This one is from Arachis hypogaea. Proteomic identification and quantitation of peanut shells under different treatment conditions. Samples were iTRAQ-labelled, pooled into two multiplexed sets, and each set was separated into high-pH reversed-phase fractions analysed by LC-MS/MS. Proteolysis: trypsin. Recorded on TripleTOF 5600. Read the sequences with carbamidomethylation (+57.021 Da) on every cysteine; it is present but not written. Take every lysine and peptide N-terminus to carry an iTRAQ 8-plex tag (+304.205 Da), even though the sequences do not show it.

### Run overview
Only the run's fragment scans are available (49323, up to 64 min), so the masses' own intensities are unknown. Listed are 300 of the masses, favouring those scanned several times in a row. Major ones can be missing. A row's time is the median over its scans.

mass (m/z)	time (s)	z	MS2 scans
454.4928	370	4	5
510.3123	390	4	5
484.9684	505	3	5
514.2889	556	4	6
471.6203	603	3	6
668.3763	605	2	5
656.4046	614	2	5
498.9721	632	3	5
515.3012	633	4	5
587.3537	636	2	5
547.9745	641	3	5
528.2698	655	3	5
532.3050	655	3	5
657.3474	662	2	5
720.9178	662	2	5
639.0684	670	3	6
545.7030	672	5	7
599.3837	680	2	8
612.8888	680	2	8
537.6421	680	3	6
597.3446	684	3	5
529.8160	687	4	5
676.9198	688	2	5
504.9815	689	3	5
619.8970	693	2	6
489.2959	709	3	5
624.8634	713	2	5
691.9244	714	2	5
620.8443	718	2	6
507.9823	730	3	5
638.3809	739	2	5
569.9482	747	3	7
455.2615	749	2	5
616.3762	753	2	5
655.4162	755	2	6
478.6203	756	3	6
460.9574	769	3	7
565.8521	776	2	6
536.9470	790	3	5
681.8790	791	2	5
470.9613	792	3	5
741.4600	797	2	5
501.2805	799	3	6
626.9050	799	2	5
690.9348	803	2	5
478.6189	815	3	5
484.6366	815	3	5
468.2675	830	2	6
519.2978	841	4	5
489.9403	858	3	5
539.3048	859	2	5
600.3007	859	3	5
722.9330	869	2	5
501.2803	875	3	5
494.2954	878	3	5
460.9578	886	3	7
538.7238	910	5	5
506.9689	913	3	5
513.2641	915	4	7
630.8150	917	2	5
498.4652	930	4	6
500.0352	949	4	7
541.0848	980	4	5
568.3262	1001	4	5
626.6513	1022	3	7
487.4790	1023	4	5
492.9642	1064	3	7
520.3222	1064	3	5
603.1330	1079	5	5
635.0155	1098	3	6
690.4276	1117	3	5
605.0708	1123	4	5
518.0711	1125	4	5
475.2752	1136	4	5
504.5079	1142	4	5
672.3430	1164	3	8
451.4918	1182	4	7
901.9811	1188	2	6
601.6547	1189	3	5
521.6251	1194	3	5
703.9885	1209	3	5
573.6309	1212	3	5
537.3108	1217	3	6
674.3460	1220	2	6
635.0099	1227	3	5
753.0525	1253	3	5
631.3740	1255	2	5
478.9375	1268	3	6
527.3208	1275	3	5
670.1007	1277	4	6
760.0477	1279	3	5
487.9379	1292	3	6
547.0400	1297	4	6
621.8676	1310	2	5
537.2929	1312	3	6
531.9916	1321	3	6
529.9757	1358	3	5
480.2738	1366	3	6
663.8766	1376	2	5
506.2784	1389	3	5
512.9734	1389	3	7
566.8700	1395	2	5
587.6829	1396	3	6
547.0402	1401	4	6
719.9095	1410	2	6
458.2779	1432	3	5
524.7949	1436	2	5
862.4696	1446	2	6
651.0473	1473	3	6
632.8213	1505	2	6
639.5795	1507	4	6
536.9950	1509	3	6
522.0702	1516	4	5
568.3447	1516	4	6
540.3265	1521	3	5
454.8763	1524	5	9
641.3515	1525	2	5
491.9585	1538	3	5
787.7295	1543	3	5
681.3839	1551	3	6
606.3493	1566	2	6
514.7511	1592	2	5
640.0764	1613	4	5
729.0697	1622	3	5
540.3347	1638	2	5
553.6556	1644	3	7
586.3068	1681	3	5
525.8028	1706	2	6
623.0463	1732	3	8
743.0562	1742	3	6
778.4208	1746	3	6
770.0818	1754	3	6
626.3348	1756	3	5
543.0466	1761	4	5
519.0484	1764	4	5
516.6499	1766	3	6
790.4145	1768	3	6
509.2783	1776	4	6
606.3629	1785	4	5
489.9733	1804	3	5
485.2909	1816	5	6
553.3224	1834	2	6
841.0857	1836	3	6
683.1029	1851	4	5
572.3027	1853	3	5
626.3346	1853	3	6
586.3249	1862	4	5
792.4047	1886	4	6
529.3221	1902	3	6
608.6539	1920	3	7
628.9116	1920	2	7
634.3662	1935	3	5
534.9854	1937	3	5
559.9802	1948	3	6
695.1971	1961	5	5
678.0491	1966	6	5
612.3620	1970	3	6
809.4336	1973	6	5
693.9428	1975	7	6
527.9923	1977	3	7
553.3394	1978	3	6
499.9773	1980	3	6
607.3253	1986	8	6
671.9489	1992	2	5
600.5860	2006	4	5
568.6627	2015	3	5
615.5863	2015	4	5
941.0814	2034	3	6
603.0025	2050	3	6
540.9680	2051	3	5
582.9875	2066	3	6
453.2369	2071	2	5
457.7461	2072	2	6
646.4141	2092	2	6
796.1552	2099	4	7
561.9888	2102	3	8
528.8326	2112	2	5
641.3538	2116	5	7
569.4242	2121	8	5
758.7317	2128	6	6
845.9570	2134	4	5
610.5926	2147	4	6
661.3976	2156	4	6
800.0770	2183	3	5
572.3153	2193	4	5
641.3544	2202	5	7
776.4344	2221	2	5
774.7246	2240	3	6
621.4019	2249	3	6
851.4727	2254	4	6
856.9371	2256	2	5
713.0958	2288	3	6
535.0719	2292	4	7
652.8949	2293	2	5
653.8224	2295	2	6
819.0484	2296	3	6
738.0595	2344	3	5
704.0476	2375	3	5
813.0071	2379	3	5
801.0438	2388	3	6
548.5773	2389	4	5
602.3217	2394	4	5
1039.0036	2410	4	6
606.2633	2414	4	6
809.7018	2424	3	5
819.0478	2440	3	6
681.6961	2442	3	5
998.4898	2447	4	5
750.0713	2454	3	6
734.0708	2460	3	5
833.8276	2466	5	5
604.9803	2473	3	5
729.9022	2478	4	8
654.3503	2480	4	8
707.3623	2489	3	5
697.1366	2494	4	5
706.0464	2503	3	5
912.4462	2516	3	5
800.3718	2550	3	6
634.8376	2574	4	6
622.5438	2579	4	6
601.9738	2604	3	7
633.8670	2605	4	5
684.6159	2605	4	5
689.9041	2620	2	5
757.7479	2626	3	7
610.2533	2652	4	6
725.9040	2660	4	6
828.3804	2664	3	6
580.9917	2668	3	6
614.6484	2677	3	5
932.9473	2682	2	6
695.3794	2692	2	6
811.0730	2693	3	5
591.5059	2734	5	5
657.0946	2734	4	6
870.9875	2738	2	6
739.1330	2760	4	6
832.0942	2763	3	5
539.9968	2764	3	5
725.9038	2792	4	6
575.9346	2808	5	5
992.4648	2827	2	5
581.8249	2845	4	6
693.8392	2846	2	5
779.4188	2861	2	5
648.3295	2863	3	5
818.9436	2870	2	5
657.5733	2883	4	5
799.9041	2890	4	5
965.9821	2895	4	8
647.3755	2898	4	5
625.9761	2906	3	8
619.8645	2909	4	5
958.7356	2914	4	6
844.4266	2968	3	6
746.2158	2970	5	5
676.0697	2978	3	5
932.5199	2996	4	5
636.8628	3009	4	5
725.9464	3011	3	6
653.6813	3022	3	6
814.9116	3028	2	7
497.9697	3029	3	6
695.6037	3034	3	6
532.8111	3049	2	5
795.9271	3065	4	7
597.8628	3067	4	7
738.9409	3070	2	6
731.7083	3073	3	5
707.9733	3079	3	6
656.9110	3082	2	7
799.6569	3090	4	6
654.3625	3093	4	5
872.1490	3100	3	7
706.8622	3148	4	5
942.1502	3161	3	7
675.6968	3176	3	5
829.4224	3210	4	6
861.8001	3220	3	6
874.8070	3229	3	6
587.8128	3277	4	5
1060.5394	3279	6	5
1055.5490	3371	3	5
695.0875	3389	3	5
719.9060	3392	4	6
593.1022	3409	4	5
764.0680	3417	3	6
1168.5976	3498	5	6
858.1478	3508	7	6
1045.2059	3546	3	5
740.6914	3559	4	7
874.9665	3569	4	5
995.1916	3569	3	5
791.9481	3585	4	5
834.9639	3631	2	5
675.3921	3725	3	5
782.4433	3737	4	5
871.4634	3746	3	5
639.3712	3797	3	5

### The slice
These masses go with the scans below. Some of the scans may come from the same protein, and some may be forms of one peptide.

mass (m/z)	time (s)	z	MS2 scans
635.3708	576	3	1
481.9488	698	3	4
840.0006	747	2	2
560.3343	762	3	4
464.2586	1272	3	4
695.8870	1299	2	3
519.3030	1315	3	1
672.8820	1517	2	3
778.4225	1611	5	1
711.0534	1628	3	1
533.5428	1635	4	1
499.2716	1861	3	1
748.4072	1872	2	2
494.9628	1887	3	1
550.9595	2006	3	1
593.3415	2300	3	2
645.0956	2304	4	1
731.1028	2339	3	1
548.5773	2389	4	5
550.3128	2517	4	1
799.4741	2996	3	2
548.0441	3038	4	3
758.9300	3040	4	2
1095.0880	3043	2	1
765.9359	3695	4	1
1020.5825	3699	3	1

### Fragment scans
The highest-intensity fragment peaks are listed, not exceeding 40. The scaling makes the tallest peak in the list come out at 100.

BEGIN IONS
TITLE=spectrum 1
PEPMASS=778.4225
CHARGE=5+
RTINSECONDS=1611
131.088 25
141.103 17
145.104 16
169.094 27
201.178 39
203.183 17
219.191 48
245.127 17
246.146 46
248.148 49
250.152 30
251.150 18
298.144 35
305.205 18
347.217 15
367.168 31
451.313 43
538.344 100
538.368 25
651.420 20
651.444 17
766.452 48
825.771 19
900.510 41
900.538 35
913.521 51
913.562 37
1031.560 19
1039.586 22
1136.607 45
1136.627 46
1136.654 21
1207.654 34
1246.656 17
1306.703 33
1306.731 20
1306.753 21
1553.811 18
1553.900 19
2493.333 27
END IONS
Hits:
1. RGPGLN[+0.9840]GKEEVVASDNTSAPAESVFDISK - 85%
2. another sequence or form - 15%
Marked peaks: y2 at 538.34, y5 at 913.52, y4 at 766.45, y1 at 451.31, b6 at 900.51, b19++ at 1246.66

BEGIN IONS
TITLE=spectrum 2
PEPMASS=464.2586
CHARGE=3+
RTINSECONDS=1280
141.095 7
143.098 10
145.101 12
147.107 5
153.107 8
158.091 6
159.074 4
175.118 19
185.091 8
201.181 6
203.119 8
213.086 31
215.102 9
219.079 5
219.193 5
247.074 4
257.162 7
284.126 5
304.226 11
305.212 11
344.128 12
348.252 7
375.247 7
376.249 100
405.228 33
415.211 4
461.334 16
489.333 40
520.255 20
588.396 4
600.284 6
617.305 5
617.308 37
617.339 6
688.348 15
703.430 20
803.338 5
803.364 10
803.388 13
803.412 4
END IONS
Hits:
1. ALVDAPDMVR - 99%
Marked peaks: b1 at 376.25, b2 at 489.33, y5 at 617.31, y3 at 405.23, internal PD at 213.09, b4 at 703.43, y4 at 520.26, y1 at 175.12, a2 at 461.33, y6 at 688.35, internal PDM at 344.13, tag ion at 305.21, y7 at 803.36, internal VD at 215.10, y3++ at 203.12, internal PD-CO at 185.09, a1 at 348.25, y2-NH3 at 257.16, y1-NH3 at 158.09, y5-NH3 at 600.28, internal DAP at 284.13, internal DM-CO at 219.08, internal DM at 247.07, b3 at 588.40

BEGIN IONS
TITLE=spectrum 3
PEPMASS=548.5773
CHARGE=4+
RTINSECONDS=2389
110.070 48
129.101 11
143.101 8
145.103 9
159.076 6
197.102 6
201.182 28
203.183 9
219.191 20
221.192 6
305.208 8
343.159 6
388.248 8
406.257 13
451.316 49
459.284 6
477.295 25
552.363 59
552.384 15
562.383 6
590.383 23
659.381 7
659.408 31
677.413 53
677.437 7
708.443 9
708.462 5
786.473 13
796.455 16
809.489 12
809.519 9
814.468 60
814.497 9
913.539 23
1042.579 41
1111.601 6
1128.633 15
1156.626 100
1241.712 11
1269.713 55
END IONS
Hits:
1. TALSHVENLITGVTK - 99%
Marked peaks: b8 at 1156.63, b5 at 814.47, y2 at 552.36, b9 at 1269.71, b4 at 677.41, y1 at 451.32, immonium H at 110.07, b7 at 1042.58, b4-H2O at 659.41, b2 at 477.30, b6 at 913.54, b3 at 590.38, b5-H2O at 796.46, a8 at 1128.63, a5 at 786.47, b1 at 406.26, y5 at 809.49, a9 at 1241.71, a3 at 562.38, internal TG at 159.08, b2-H2O at 459.28, internal VEN at 343.16, y4 at 708.46

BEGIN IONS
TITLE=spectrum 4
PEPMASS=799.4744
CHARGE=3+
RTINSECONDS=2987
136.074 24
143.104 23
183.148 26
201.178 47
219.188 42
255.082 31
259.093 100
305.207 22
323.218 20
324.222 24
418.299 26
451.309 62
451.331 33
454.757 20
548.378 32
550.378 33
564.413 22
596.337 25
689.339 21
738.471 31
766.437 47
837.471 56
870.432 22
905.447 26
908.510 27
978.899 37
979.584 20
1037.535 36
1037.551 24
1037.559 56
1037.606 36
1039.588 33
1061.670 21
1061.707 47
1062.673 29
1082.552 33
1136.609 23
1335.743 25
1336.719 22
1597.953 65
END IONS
Hits:
1. SFGLGAAEVAQPILSSIK - 99%
Marked peaks: y1 at 451.31, b8 at 1037.56, b6 at 837.47, b5 at 766.44, y4 at 738.47, b7 at 908.51, b11 at 1335.74, b3 at 596.34, b9 at 1136.61, y2 at 564.41, y7 at 1061.67

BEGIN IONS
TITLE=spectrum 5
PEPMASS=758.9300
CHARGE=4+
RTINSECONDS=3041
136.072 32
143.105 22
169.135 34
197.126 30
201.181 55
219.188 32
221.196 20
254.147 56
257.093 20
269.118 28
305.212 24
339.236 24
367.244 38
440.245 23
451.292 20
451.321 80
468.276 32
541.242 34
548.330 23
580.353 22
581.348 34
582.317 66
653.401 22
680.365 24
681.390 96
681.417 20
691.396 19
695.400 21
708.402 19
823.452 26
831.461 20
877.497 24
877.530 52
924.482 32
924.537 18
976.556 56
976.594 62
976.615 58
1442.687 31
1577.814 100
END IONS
Hits:
1. YNVPVVPVGLLPPSMQITDQEK - 90%
Marked peaks: y11 at 1577.81, b3 at 681.39, y1 at 451.32, b2 at 582.32, b6 at 976.59, internal PPSMQ at 541.24, y5 at 924.48, b1 at 468.28, y4 at 823.45, b5 at 877.50, tag ion at 305.21, a3 at 653.40, y2 at 580.35, y3-NH3 at 691.40

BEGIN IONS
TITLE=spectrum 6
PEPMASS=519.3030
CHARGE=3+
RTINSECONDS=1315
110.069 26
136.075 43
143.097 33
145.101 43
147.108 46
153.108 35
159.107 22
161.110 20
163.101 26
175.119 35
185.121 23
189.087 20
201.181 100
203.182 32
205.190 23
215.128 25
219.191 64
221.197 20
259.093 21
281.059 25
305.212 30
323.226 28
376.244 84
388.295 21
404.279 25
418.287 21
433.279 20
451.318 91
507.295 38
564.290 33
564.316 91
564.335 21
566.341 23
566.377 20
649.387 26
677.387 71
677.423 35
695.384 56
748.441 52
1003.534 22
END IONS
Hits:
1. AMGIALEDK - 99%
Marked peaks: b3 at 564.32, y1 at 451.32, b1 at 376.24, b4 at 677.39, y3 at 695.38, b5 at 748.44, b2 at 507.30, tag ion at 305.21, y2 at 566.34

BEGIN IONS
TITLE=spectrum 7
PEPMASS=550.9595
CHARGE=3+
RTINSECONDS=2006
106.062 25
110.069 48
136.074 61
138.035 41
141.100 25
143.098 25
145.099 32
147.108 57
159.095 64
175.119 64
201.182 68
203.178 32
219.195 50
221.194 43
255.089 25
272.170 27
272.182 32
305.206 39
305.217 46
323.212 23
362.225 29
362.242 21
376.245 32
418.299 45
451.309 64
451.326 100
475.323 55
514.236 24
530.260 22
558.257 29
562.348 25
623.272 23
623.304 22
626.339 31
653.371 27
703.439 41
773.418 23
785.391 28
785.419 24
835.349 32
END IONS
Hits:
1. GLVELPDGFEDR - 90%
Marked peaks: y1 at 175.12, b2 at 475.32, b4 at 703.44, y7 at 835.35, y5 at 623.27

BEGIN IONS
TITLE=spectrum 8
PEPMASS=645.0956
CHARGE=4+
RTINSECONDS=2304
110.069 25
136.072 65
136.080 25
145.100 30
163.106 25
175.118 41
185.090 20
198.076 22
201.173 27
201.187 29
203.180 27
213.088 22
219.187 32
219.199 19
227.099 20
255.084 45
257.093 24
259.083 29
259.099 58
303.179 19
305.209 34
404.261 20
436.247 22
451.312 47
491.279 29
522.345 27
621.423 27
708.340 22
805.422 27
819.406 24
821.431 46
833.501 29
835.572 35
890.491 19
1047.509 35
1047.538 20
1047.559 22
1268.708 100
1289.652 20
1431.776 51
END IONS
Hits:
1. VKGEMDYVPELFEEQR - 90%
Marked peaks: b6 at 1268.71, b7 at 1431.78, y6 at 821.43, y1 at 175.12, y8 at 1047.51, y5 at 708.34, y2 at 303.18

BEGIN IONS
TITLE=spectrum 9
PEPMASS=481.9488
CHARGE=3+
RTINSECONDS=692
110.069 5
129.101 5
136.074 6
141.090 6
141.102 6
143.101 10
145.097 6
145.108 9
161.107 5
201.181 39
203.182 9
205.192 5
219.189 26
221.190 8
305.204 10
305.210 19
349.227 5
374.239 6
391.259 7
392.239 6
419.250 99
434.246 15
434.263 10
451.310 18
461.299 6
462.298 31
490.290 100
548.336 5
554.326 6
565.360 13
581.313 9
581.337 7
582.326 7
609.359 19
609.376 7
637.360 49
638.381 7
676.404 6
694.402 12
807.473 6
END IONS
Hits:
1. NAFIENK - 99%
Marked peaks: b2 at 490.29, b1 at 419.25, b3 at 637.36, a2 at 462.30, tag ion at 305.21, a3 at 609.36, y1 at 451.31, y2 at 565.36, y3 at 694.40, a1 at 391.26, y3-H2O at 676.40, y4 at 807.47, y2-NH3 at 548.34

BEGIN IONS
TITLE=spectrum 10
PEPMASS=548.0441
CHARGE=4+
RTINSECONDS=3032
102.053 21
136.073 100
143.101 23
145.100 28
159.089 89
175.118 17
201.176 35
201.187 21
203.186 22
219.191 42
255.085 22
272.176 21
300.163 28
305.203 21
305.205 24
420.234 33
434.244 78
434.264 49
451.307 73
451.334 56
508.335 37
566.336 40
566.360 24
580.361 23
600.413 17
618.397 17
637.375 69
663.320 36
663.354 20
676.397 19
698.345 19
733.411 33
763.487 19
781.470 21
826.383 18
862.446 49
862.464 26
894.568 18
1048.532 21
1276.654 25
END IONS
Hits:
1. ELEGEWLDYIADK - 99%
Marked peaks: immonium Y at 136.07, immonium W at 159.09, y3 at 637.38, b5 at 862.45, b1 at 434.26, y2 at 566.34, b4 at 733.41, b8 at 1276.65, b6 at 1048.53, b3 at 676.40

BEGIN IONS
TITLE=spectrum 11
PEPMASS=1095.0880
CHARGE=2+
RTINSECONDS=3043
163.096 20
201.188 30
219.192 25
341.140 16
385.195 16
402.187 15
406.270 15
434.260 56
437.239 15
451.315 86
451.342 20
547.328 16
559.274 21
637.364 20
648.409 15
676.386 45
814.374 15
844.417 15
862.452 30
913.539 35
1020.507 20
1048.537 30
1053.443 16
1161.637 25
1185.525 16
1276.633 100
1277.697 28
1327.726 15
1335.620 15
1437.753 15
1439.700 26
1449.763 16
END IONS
Same neutral mass as scan 10, in a different charge state and at about the same time. The peaks in common include that scan's b1, b3, b5, b6 and b8.
Hits:
1. ELEGEWLDYIADK - 99%
Marked peaks: b8 at 1276.63, y1 at 451.32, b1 at 434.26, b3 at 676.39, y5 at 913.54, b5 at 862.45, b6 at 1048.54, b9 at 1439.70, b7 at 1161.64, a1 at 406.27, y8 at 1327.73

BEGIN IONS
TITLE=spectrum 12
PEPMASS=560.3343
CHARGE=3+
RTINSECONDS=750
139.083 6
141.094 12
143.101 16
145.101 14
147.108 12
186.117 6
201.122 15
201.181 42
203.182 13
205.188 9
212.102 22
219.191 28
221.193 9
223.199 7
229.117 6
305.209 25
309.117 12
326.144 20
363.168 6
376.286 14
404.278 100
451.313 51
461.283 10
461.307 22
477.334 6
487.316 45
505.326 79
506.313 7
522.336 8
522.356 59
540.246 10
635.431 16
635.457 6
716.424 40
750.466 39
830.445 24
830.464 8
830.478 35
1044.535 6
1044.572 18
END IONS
Hits:
1. VTPNNVDIAK - 99%
Marked peaks: b1 at 404.28, b2 at 505.33, y2 at 522.36, y1 at 451.31, b2-H2O at 487.32, b4 at 716.42, y4 at 750.47, tag ion at 305.21, internal PN at 212.10, internal PNN at 326.14, b7 at 1044.57, y3 at 635.43, internal DI-CO at 201.12, a1 at 376.29, b5 at 830.46, a2 at 477.33, internal DI at 229.12

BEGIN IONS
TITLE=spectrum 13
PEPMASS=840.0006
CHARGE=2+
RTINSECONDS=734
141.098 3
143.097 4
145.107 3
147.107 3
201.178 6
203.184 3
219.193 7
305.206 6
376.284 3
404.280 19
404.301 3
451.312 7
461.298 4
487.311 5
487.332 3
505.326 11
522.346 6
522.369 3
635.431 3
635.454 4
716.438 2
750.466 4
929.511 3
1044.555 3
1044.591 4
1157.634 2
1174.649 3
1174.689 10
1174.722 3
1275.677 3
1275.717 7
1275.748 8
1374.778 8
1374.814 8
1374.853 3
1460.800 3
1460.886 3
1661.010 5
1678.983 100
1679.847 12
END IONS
Same neutral mass as scan 12, in a different charge state and at about the same time. The peaks in common include scan 12's b1, b2, b4, b7, y1, y2, y3 and y4.
Hits:
1. VTPNNVDIAK - 99%
Marked peaks: p at 1678.98, b1 at 404.28, b2 at 505.33, y8 at 1174.69, y1 at 451.31, y9 at 1275.72, y2 at 522.35, b2-H2O at 487.31, y4 at 750.47, y3 at 635.43, a1 at 376.28, b7 at 1044.56, b8 at 1157.63, b4 at 716.44

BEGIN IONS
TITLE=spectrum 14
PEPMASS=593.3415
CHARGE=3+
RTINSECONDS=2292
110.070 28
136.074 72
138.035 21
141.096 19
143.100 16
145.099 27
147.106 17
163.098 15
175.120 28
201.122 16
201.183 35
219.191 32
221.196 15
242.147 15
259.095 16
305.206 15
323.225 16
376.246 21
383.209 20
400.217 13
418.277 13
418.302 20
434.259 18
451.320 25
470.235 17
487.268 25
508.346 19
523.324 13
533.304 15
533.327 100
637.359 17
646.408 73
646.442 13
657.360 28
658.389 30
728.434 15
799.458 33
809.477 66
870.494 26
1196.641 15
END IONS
Hits:
1. LDIYVAAAGISPQR - 99%
Marked peaks: b2 at 533.33, b3 at 646.41, immonium Y at 136.07, b4 at 809.48, y8 at 799.46, y1 at 175.12, y6 at 657.36, y9 at 870.49, y4 at 487.27, y3-NH3 at 383.21, b1 at 418.30, y4-NH3 at 470.24, y8++ at 400.22

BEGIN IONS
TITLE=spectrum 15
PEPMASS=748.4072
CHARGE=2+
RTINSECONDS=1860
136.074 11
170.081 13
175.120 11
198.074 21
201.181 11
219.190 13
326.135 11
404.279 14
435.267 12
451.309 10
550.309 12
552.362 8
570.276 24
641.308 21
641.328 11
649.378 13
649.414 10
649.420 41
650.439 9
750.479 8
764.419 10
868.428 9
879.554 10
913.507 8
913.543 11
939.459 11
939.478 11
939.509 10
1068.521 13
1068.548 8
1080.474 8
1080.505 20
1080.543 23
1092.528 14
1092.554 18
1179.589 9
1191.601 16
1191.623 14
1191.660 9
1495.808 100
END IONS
Hits:
1. VGVEGAEDFLR - 90%
Marked peaks: p at 1495.81, b1 at 404.28, y10 at 1092.53, y3 at 435.27, y4 at 550.31, y1 at 175.12

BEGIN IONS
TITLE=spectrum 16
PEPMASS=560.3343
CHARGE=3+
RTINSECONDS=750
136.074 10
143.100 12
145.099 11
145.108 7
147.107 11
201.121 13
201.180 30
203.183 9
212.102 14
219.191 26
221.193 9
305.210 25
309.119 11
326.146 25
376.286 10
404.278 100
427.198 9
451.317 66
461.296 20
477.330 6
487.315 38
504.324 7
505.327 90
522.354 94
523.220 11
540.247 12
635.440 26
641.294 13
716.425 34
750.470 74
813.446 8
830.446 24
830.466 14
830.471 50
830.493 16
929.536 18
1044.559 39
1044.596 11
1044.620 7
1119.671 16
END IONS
Same precursor as scan 12 and at about the same time. Recurring here: scan 12's b2, b4, b5, b7, y1, y2, y3 and y4.
Hits:
1. VTPNNVDIAK - 99%
Marked peaks: b1 at 404.28, y2 at 522.35, b2 at 505.33, y4 at 750.47, y1 at 451.32, b7 at 1044.56, b2-H2O at 487.32, b4 at 716.43, y3 at 635.44, tag ion at 305.21, internal PNN at 326.15, b6 at 929.54, internal PN at 212.10, b5 at 830.47, a1 at 376.29, b5-NH3 at 813.45, a2 at 477.33

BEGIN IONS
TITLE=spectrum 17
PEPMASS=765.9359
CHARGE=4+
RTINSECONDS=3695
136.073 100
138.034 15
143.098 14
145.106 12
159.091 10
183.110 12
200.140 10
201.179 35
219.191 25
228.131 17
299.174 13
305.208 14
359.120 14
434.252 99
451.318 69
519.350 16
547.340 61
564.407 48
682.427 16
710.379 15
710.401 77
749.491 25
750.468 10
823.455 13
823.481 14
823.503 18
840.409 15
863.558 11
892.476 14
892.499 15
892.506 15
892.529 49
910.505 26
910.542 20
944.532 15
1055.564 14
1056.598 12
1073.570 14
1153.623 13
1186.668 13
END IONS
Hits:
1. EIYLSYLNLEDDGAIAIIN[+0.9840]ALK - 60%
2. EIYLSYLNLEDDGAIAIINALK selected as M+1 - 30%
Either deamidation, or the instrument picked a heavier isotope.
Marked peaks (top candidate): immonium Y at 136.07, b1 at 434.25, b3 at 710.40, y1 at 451.32, b2 at 547.34, y2 at 564.41, b5 at 910.51, a2 at 519.35, b5-H2O at 892.51, b6-H2O at 1055.56, internal DDGA at 359.12, b4 at 823.48, b6 at 1073.57, b7 at 1186.67, y5 at 863.56, y4 at 750.47

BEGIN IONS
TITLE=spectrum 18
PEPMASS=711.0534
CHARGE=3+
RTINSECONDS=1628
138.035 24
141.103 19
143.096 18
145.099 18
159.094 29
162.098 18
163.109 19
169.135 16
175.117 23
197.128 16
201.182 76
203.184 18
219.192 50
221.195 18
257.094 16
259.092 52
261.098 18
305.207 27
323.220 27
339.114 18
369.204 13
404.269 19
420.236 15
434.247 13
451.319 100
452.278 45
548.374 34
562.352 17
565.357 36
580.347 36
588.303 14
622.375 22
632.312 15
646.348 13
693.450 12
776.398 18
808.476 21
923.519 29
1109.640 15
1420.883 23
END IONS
Hits:
1. FLGTSGQNVDDLEK - 90%
Marked peaks: y1 at 451.32, b1 at 452.28, b2 at 565.36, b3 at 622.38, y4 at 808.48, y2-H2O at 562.35, y3 at 693.45

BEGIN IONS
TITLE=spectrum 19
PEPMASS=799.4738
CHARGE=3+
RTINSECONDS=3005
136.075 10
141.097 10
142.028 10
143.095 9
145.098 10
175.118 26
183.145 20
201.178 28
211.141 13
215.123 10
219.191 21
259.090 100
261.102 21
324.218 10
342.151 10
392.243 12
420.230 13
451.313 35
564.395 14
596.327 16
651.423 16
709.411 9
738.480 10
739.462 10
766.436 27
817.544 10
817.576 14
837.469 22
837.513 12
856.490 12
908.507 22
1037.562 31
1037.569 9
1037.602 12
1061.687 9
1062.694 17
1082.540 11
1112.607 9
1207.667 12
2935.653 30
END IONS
The same precursor as scan 4 and at about the same time. Recurring here: scan 4's b3, b5, b6, b7, b8, y1 and y7.
Hits:
1. SFGLGAAEVAQPILSSIK - 99%
Marked peaks: y1 at 451.31, b8 at 1037.56, b5 at 766.44, b6 at 837.47, b7 at 908.51, y3 at 651.42, b3 at 596.33, y2 at 564.40, b10 at 1207.67, b1 at 392.24, b4 at 709.41, y7 at 1061.69

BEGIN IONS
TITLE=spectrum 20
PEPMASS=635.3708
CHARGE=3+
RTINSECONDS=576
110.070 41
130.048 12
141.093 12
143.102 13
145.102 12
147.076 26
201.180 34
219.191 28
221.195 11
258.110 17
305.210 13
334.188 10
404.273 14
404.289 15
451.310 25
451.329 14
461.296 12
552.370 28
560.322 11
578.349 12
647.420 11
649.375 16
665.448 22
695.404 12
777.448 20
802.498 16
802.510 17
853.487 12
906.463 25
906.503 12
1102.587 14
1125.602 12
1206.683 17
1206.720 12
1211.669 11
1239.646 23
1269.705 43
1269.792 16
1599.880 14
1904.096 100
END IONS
Hits:
1. SVSAQEPVHLTK - 99%
Marked peaks: p at 1904.10, immonium H at 110.07, y2 at 552.37, y1 at 451.31, b9 at 1239.65, y3 at 665.45, b5 at 777.45, y4 at 802.51, b4 at 649.38, b8 at 1102.59, tag ion at 305.21, b3 at 578.35, a9 at 1211.67, internal PVH at 334.19

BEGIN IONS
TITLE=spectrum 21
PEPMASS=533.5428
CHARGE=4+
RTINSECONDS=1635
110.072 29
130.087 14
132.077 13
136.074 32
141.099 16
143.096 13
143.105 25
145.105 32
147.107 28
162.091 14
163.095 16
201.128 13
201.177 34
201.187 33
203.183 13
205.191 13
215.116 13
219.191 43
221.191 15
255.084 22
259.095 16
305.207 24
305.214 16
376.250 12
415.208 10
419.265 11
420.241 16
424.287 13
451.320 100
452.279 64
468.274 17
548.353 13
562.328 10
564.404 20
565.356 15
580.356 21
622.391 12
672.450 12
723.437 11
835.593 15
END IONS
The same neutral mass as scan 18, in a different charge state and at about the same time. The peaks in common include that scan's b1, b2 and y1.
Hits:
1. FLGTSGQNVDDLEK - 90%
Marked peaks: y1 at 451.32, b1 at 452.28, y2 at 580.36, tag ion at 305.21, b2 at 565.36, a1 at 424.29, b3 at 622.39, b4 at 723.44

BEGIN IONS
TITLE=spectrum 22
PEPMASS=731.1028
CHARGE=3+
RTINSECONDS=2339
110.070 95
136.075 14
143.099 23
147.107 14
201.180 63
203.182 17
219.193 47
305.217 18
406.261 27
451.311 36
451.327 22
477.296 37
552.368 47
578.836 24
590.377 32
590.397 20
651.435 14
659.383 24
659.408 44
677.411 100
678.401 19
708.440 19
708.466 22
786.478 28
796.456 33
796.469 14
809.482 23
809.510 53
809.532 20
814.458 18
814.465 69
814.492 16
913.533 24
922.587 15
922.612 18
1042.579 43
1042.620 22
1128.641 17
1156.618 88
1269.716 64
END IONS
Same neutral mass as scan 3, in a different charge state. The peaks in common include that scan's b5, b6, b7, b8, b9, y1, y2 and y4.
Hits:
1. TALSHVENLITGVTK - 99%
Marked peaks: b4 at 677.41, immonium H at 110.07, b8 at 1156.62, b5 at 814.47, b9 at 1269.72, y5 at 809.51, y2 at 552.37, b4-H2O at 659.41, b7 at 1042.58, b2 at 477.30, y1 at 451.31, b5-H2O at 796.46, b3 at 590.38, a5 at 786.48, b1 at 406.26, b6 at 913.53, y4 at 708.47, y6 at 922.59, y3 at 651.44

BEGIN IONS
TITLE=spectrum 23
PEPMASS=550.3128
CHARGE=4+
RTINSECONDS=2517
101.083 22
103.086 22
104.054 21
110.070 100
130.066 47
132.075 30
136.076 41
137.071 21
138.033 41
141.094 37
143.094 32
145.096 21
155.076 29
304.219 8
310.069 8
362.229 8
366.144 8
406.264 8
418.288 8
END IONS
Hits: no confident match

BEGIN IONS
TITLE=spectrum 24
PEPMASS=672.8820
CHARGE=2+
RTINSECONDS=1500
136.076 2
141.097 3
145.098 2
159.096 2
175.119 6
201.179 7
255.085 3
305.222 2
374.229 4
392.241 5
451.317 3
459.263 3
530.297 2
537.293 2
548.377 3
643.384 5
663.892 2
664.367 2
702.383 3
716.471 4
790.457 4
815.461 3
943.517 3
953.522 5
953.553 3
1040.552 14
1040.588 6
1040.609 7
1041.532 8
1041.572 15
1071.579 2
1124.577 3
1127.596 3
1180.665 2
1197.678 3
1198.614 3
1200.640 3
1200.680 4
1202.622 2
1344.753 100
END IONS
Hits:
1. SYFLAGAGVR - 99%
Marked peaks: p at 1344.75, y1 at 175.12, y9 at 953.52, y7 at 643.38, b1 at 392.24, y8 at 790.46, b4 at 815.46, b3 at 702.38, y5 at 459.26, b6 at 943.52, p-NH3++ at 664.37, y6 at 530.30, b2-H2O at 537.29, b8 at 1071.58, immonium Y at 136.08

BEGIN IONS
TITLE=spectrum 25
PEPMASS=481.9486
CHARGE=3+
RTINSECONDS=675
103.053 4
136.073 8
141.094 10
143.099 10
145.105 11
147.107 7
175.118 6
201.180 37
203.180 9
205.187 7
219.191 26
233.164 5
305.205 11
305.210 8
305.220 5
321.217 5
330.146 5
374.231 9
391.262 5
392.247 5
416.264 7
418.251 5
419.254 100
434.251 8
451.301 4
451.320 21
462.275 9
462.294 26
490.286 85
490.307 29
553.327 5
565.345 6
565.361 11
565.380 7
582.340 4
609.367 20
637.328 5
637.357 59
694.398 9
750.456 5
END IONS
The same precursor as scan 9 and at about the same time. The peaks in common include scan 9's b1, b2, b3, y1, y2 and y3.
Hits:
1. NAFIENK - 98%
Marked peaks: b1 at 419.25, b2 at 490.29, b3 at 637.36, a2 at 462.29, y1 at 451.32, a3 at 609.37, y2 at 565.36, y3 at 694.40, tag ion at 305.21, a1 at 391.26, b4 at 750.46

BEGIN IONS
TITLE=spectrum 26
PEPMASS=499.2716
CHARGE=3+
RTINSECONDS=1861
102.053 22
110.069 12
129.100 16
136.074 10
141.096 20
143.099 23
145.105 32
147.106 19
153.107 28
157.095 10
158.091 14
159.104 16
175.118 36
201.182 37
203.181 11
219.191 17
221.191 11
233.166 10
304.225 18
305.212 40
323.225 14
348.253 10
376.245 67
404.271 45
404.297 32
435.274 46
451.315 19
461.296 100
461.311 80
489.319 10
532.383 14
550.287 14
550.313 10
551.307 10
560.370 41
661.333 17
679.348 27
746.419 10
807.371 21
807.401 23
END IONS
Hits:
1. VGVEGAEDFLR - 99%
Marked peaks: b2 at 461.30, y3 at 435.27, b3 at 560.37, tag ion at 305.21, y1 at 175.12, y5 at 679.35, y7 at 807.40, y5-H2O at 661.33, a3 at 532.38, y1-NH3 at 158.09

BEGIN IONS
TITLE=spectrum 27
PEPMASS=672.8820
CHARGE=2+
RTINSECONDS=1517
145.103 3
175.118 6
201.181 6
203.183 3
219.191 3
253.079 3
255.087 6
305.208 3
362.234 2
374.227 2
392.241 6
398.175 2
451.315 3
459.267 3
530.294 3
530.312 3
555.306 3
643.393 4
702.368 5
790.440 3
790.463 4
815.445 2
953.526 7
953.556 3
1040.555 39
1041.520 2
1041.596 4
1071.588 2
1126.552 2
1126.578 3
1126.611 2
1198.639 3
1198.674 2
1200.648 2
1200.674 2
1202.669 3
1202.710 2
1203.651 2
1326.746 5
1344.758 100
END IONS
Same precursor as scan 24 and at about the same time. Recurring here: that scan's b3, b4, b8, y1, y5, y7, y8 and y9.
Hits:
1. SYFLAGAGVR - 99%
Marked peaks: p at 1344.76, y9 at 953.53, y1 at 175.12, b1 at 392.24, b3 at 702.37, y7 at 643.39, y8 at 790.46, y5 at 459.27, y6 at 530.31, b2 at 555.31, b8 at 1071.59, b4 at 815.45

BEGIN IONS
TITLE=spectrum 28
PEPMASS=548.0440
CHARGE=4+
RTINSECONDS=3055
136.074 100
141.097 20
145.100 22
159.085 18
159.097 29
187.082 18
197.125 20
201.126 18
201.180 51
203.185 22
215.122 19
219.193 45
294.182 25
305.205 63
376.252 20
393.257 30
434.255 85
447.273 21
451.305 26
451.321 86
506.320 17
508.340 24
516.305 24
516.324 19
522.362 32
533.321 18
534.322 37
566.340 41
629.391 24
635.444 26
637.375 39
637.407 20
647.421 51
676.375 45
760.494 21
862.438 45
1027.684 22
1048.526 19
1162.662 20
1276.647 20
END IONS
The same precursor as scan 10 and at about the same time. Shared peaks include that scan's b1, b5, b6, b8, y2 and y3.
Hits:
1. ELEGEWLDYIADK - 99%
Marked peaks: immonium Y at 136.07, y1 at 451.32, b1 at 434.26, b5 at 862.44, b3 at 676.38, y2 at 566.34, y3 at 637.38, b8 at 1276.65, b6 at 1048.53

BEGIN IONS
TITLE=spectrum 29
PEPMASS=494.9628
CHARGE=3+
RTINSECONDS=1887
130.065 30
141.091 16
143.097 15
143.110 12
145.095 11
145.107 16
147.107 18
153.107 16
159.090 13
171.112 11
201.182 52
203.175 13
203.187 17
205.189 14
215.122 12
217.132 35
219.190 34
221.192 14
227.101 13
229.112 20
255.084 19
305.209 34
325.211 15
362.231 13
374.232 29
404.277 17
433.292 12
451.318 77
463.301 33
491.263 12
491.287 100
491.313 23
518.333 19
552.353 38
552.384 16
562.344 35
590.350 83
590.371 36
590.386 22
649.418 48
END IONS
Hits: no confident match

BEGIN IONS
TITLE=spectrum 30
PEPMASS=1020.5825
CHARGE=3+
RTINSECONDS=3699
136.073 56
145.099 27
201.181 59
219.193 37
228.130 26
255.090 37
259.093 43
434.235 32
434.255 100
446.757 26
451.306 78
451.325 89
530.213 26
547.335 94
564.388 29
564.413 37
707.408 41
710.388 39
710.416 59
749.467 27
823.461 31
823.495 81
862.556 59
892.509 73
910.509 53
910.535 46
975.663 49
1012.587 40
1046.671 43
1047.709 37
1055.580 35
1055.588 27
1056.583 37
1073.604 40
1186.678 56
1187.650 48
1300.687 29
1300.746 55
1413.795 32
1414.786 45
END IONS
Hits:
1. EIYLSYLNLEDDGAIAIINALK - 99%
Marked peaks: b1 at 434.26, b2 at 547.34, y1 at 451.33, b4 at 823.50, b5-H2O at 892.51, b3 at 710.42, y5 at 862.56, b7 at 1186.68, b5 at 910.51, y6 at 975.66, b9 iso1 at 1414.79, y7 at 1046.67, b6-H2O iso1 at 1056.58, y2 at 564.41, b6-H2O at 1055.58, b9 at 1413.80, b8 at 1300.69

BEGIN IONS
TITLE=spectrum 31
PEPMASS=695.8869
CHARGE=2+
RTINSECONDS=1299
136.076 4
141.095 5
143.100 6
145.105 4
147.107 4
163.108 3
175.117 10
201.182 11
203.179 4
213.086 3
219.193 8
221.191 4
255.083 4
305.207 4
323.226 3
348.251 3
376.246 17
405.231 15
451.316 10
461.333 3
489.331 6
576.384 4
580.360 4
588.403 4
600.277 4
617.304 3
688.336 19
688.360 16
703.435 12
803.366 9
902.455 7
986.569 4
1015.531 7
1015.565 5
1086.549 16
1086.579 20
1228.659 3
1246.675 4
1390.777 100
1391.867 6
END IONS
Same neutral mass as scan 2, at another charge and at about the same time. Shared peaks include scan 2's b2, b3, b4, y1, y3, y5, y6 and y7.
Hits:
1. ALVDAPDMVR - 99%
Marked peaks: y6 at 688.34, b1 at 376.25, y3 at 405.23, b4 at 703.44, y1 at 175.12, y7 at 803.37, y8 at 902.46, y9 at 1015.53, b2 at 489.33, y5-NH3 at 600.28, b3 at 588.40, y5 at 617.30, a1 at 348.25, a2 at 461.33

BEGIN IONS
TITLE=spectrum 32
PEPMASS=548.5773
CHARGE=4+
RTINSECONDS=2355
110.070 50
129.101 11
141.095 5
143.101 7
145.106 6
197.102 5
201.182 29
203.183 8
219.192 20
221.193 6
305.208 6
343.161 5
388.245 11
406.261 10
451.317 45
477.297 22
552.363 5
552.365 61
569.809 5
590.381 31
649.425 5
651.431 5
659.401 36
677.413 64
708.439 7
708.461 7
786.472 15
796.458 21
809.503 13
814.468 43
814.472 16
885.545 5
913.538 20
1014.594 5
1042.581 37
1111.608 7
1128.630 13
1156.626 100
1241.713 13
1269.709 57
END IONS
Same precursor as scan 3. The peaks in common include that scan's b6, b7, b8, b9, y1, y2, y4 and y5.
Hits:
1. TALSHVENLITGVTK - 99%
Marked peaks: b8 at 1156.63, b4 at 677.41, y2 at 552.37, b9 at 1269.71, immonium H at 110.07, y1 at 451.32, b7 at 1042.58, b4-H2O at 659.40, b3 at 590.38, b2 at 477.30, b5-H2O at 796.46, b6 at 913.54, b5 at 814.47, a5 at 786.47, a9 at 1241.71, y5 at 809.50, a8 at 1128.63, b1 at 406.26, y4 at 708.46, b8-H2O++ at 569.81, internal VEN at 343.16, a6 at 885.55, y3 at 651.43, a7 at 1014.59

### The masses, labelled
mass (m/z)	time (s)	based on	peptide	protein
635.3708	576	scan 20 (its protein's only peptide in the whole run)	SVSAQEPVHLTK	Signal peptidase complex subunit 2 (A0A444YD49) (rests on one peptide)
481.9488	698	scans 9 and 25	NAFIENK	CHI-II
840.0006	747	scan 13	VTPNNVDIAK	Proteasome subunit alpha type (A0A6B9VCC4)
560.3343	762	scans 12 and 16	VTPNNVDIAK	Proteasome subunit alpha type (A0A6B9VCC4)
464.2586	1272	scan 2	ALVDAPDMVR	Large ribosomal subunit protein eL14 domain-containing protein (A0A444YH83)
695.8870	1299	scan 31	ALVDAPDMVR	Large ribosomal subunit protein eL14 domain-containing protein (A0A444YH83)
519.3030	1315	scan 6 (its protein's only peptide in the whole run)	AMGIALEDK	Mitochondrial proton/calcium exchanger protein (A0A444ZQW9) (rests on one peptide)
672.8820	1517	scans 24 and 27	SYFLAGAGVR	CHI-II
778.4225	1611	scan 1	RGPGLN[+0.9840]GKEEVVASDNTSAPAESVFDISK	RAN GTPase-activating protein (A0A444XVP1)
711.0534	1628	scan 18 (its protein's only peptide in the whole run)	FLGTSGQNVDDLEK	DNA polymerase delta small subunit (A0A444YH49) (rests on one peptide)
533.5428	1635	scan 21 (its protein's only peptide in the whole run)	FLGTSGQNVDDLEK	DNA polymerase delta small subunit (A0A444YH49) (rests on one peptide)
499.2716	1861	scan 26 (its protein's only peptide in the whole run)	VGVEGAEDFLR	DSBA-like thioredoxin domain-containing protein (A0A445DB42) (rests on one peptide)
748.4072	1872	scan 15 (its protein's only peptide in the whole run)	VGVEGAEDFLR	DSBA-like thioredoxin domain-containing protein (A0A445DB42) (rests on one peptide)
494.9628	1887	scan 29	not assigned	-
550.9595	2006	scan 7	GLVELPDGFEDR	UDP-glycosyltransferases domain-containing protein (A0A445BAG5)
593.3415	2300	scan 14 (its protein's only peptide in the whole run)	LDIYVAAAGISPQR	Malic enzyme (A0A445ADN6) (rests on one peptide)
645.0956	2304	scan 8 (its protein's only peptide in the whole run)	VKGEMDYVPELFEEQR	MSP domain-containing protein (A0A444Y6P3) (rests on one peptide)
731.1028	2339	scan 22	TALSHVENLITGVTK	Large ribosomal subunit protein uL6 alpha-beta domain-containing protein (A0A445DIT9)
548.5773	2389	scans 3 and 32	TALSHVENLITGVTK	Large ribosomal subunit protein uL6 alpha-beta domain-containing protein (A0A445DIT9)
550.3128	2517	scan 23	not assigned	-
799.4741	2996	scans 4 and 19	SFGLGAAEVAQPILSSIK	RAN GTPase-activating protein (A0A444XVP1)
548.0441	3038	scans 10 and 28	ELEGEWLDYIADK	UDP-glycosyltransferases domain-containing protein (A0A445BAG5)
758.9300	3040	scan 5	YNVPVVPVGLLPPSMQITDQEK	UDP-glycosyltransferases domain-containing protein (A0A445BAG5)
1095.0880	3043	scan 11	ELEGEWLDYIADK	UDP-glycosyltransferases domain-containing protein (A0A445BAG5)
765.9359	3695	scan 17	EIYLSYLNLEDDGAIAIIN[+0.9840]ALK (uncertain)	RAN GTPase-activating protein (A0A444XVP1)
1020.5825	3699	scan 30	EIYLSYLNLEDDGAIAIINALK	RAN GTPase-activating protein (A0A444XVP1)

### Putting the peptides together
- Scans 1, 4, 17, 19 and 30: 3 peptides of RAN GTPase-activating protein (Ahy_B09g100093, A0A444XVP1). These scans cover residues 99-127, 161-178 and 356-377 of its 532 residues.
- Scans 5, 7, 10, 11 and 28: 3 peptides of UDP-glycosyltransferases domain-containing protein (Ahy_A10g050770, A0A445BAG5). These scans cover residues 335-346 and 634-668 of its 877 residues.
- Scans 9, 24, 25 and 27: 2 peptides of Chalcone-flavonone isomerase family protein (CHI-II, A0A0B5HBM1). These scans cover residues 29-38 and 177-183 of its 224 residues.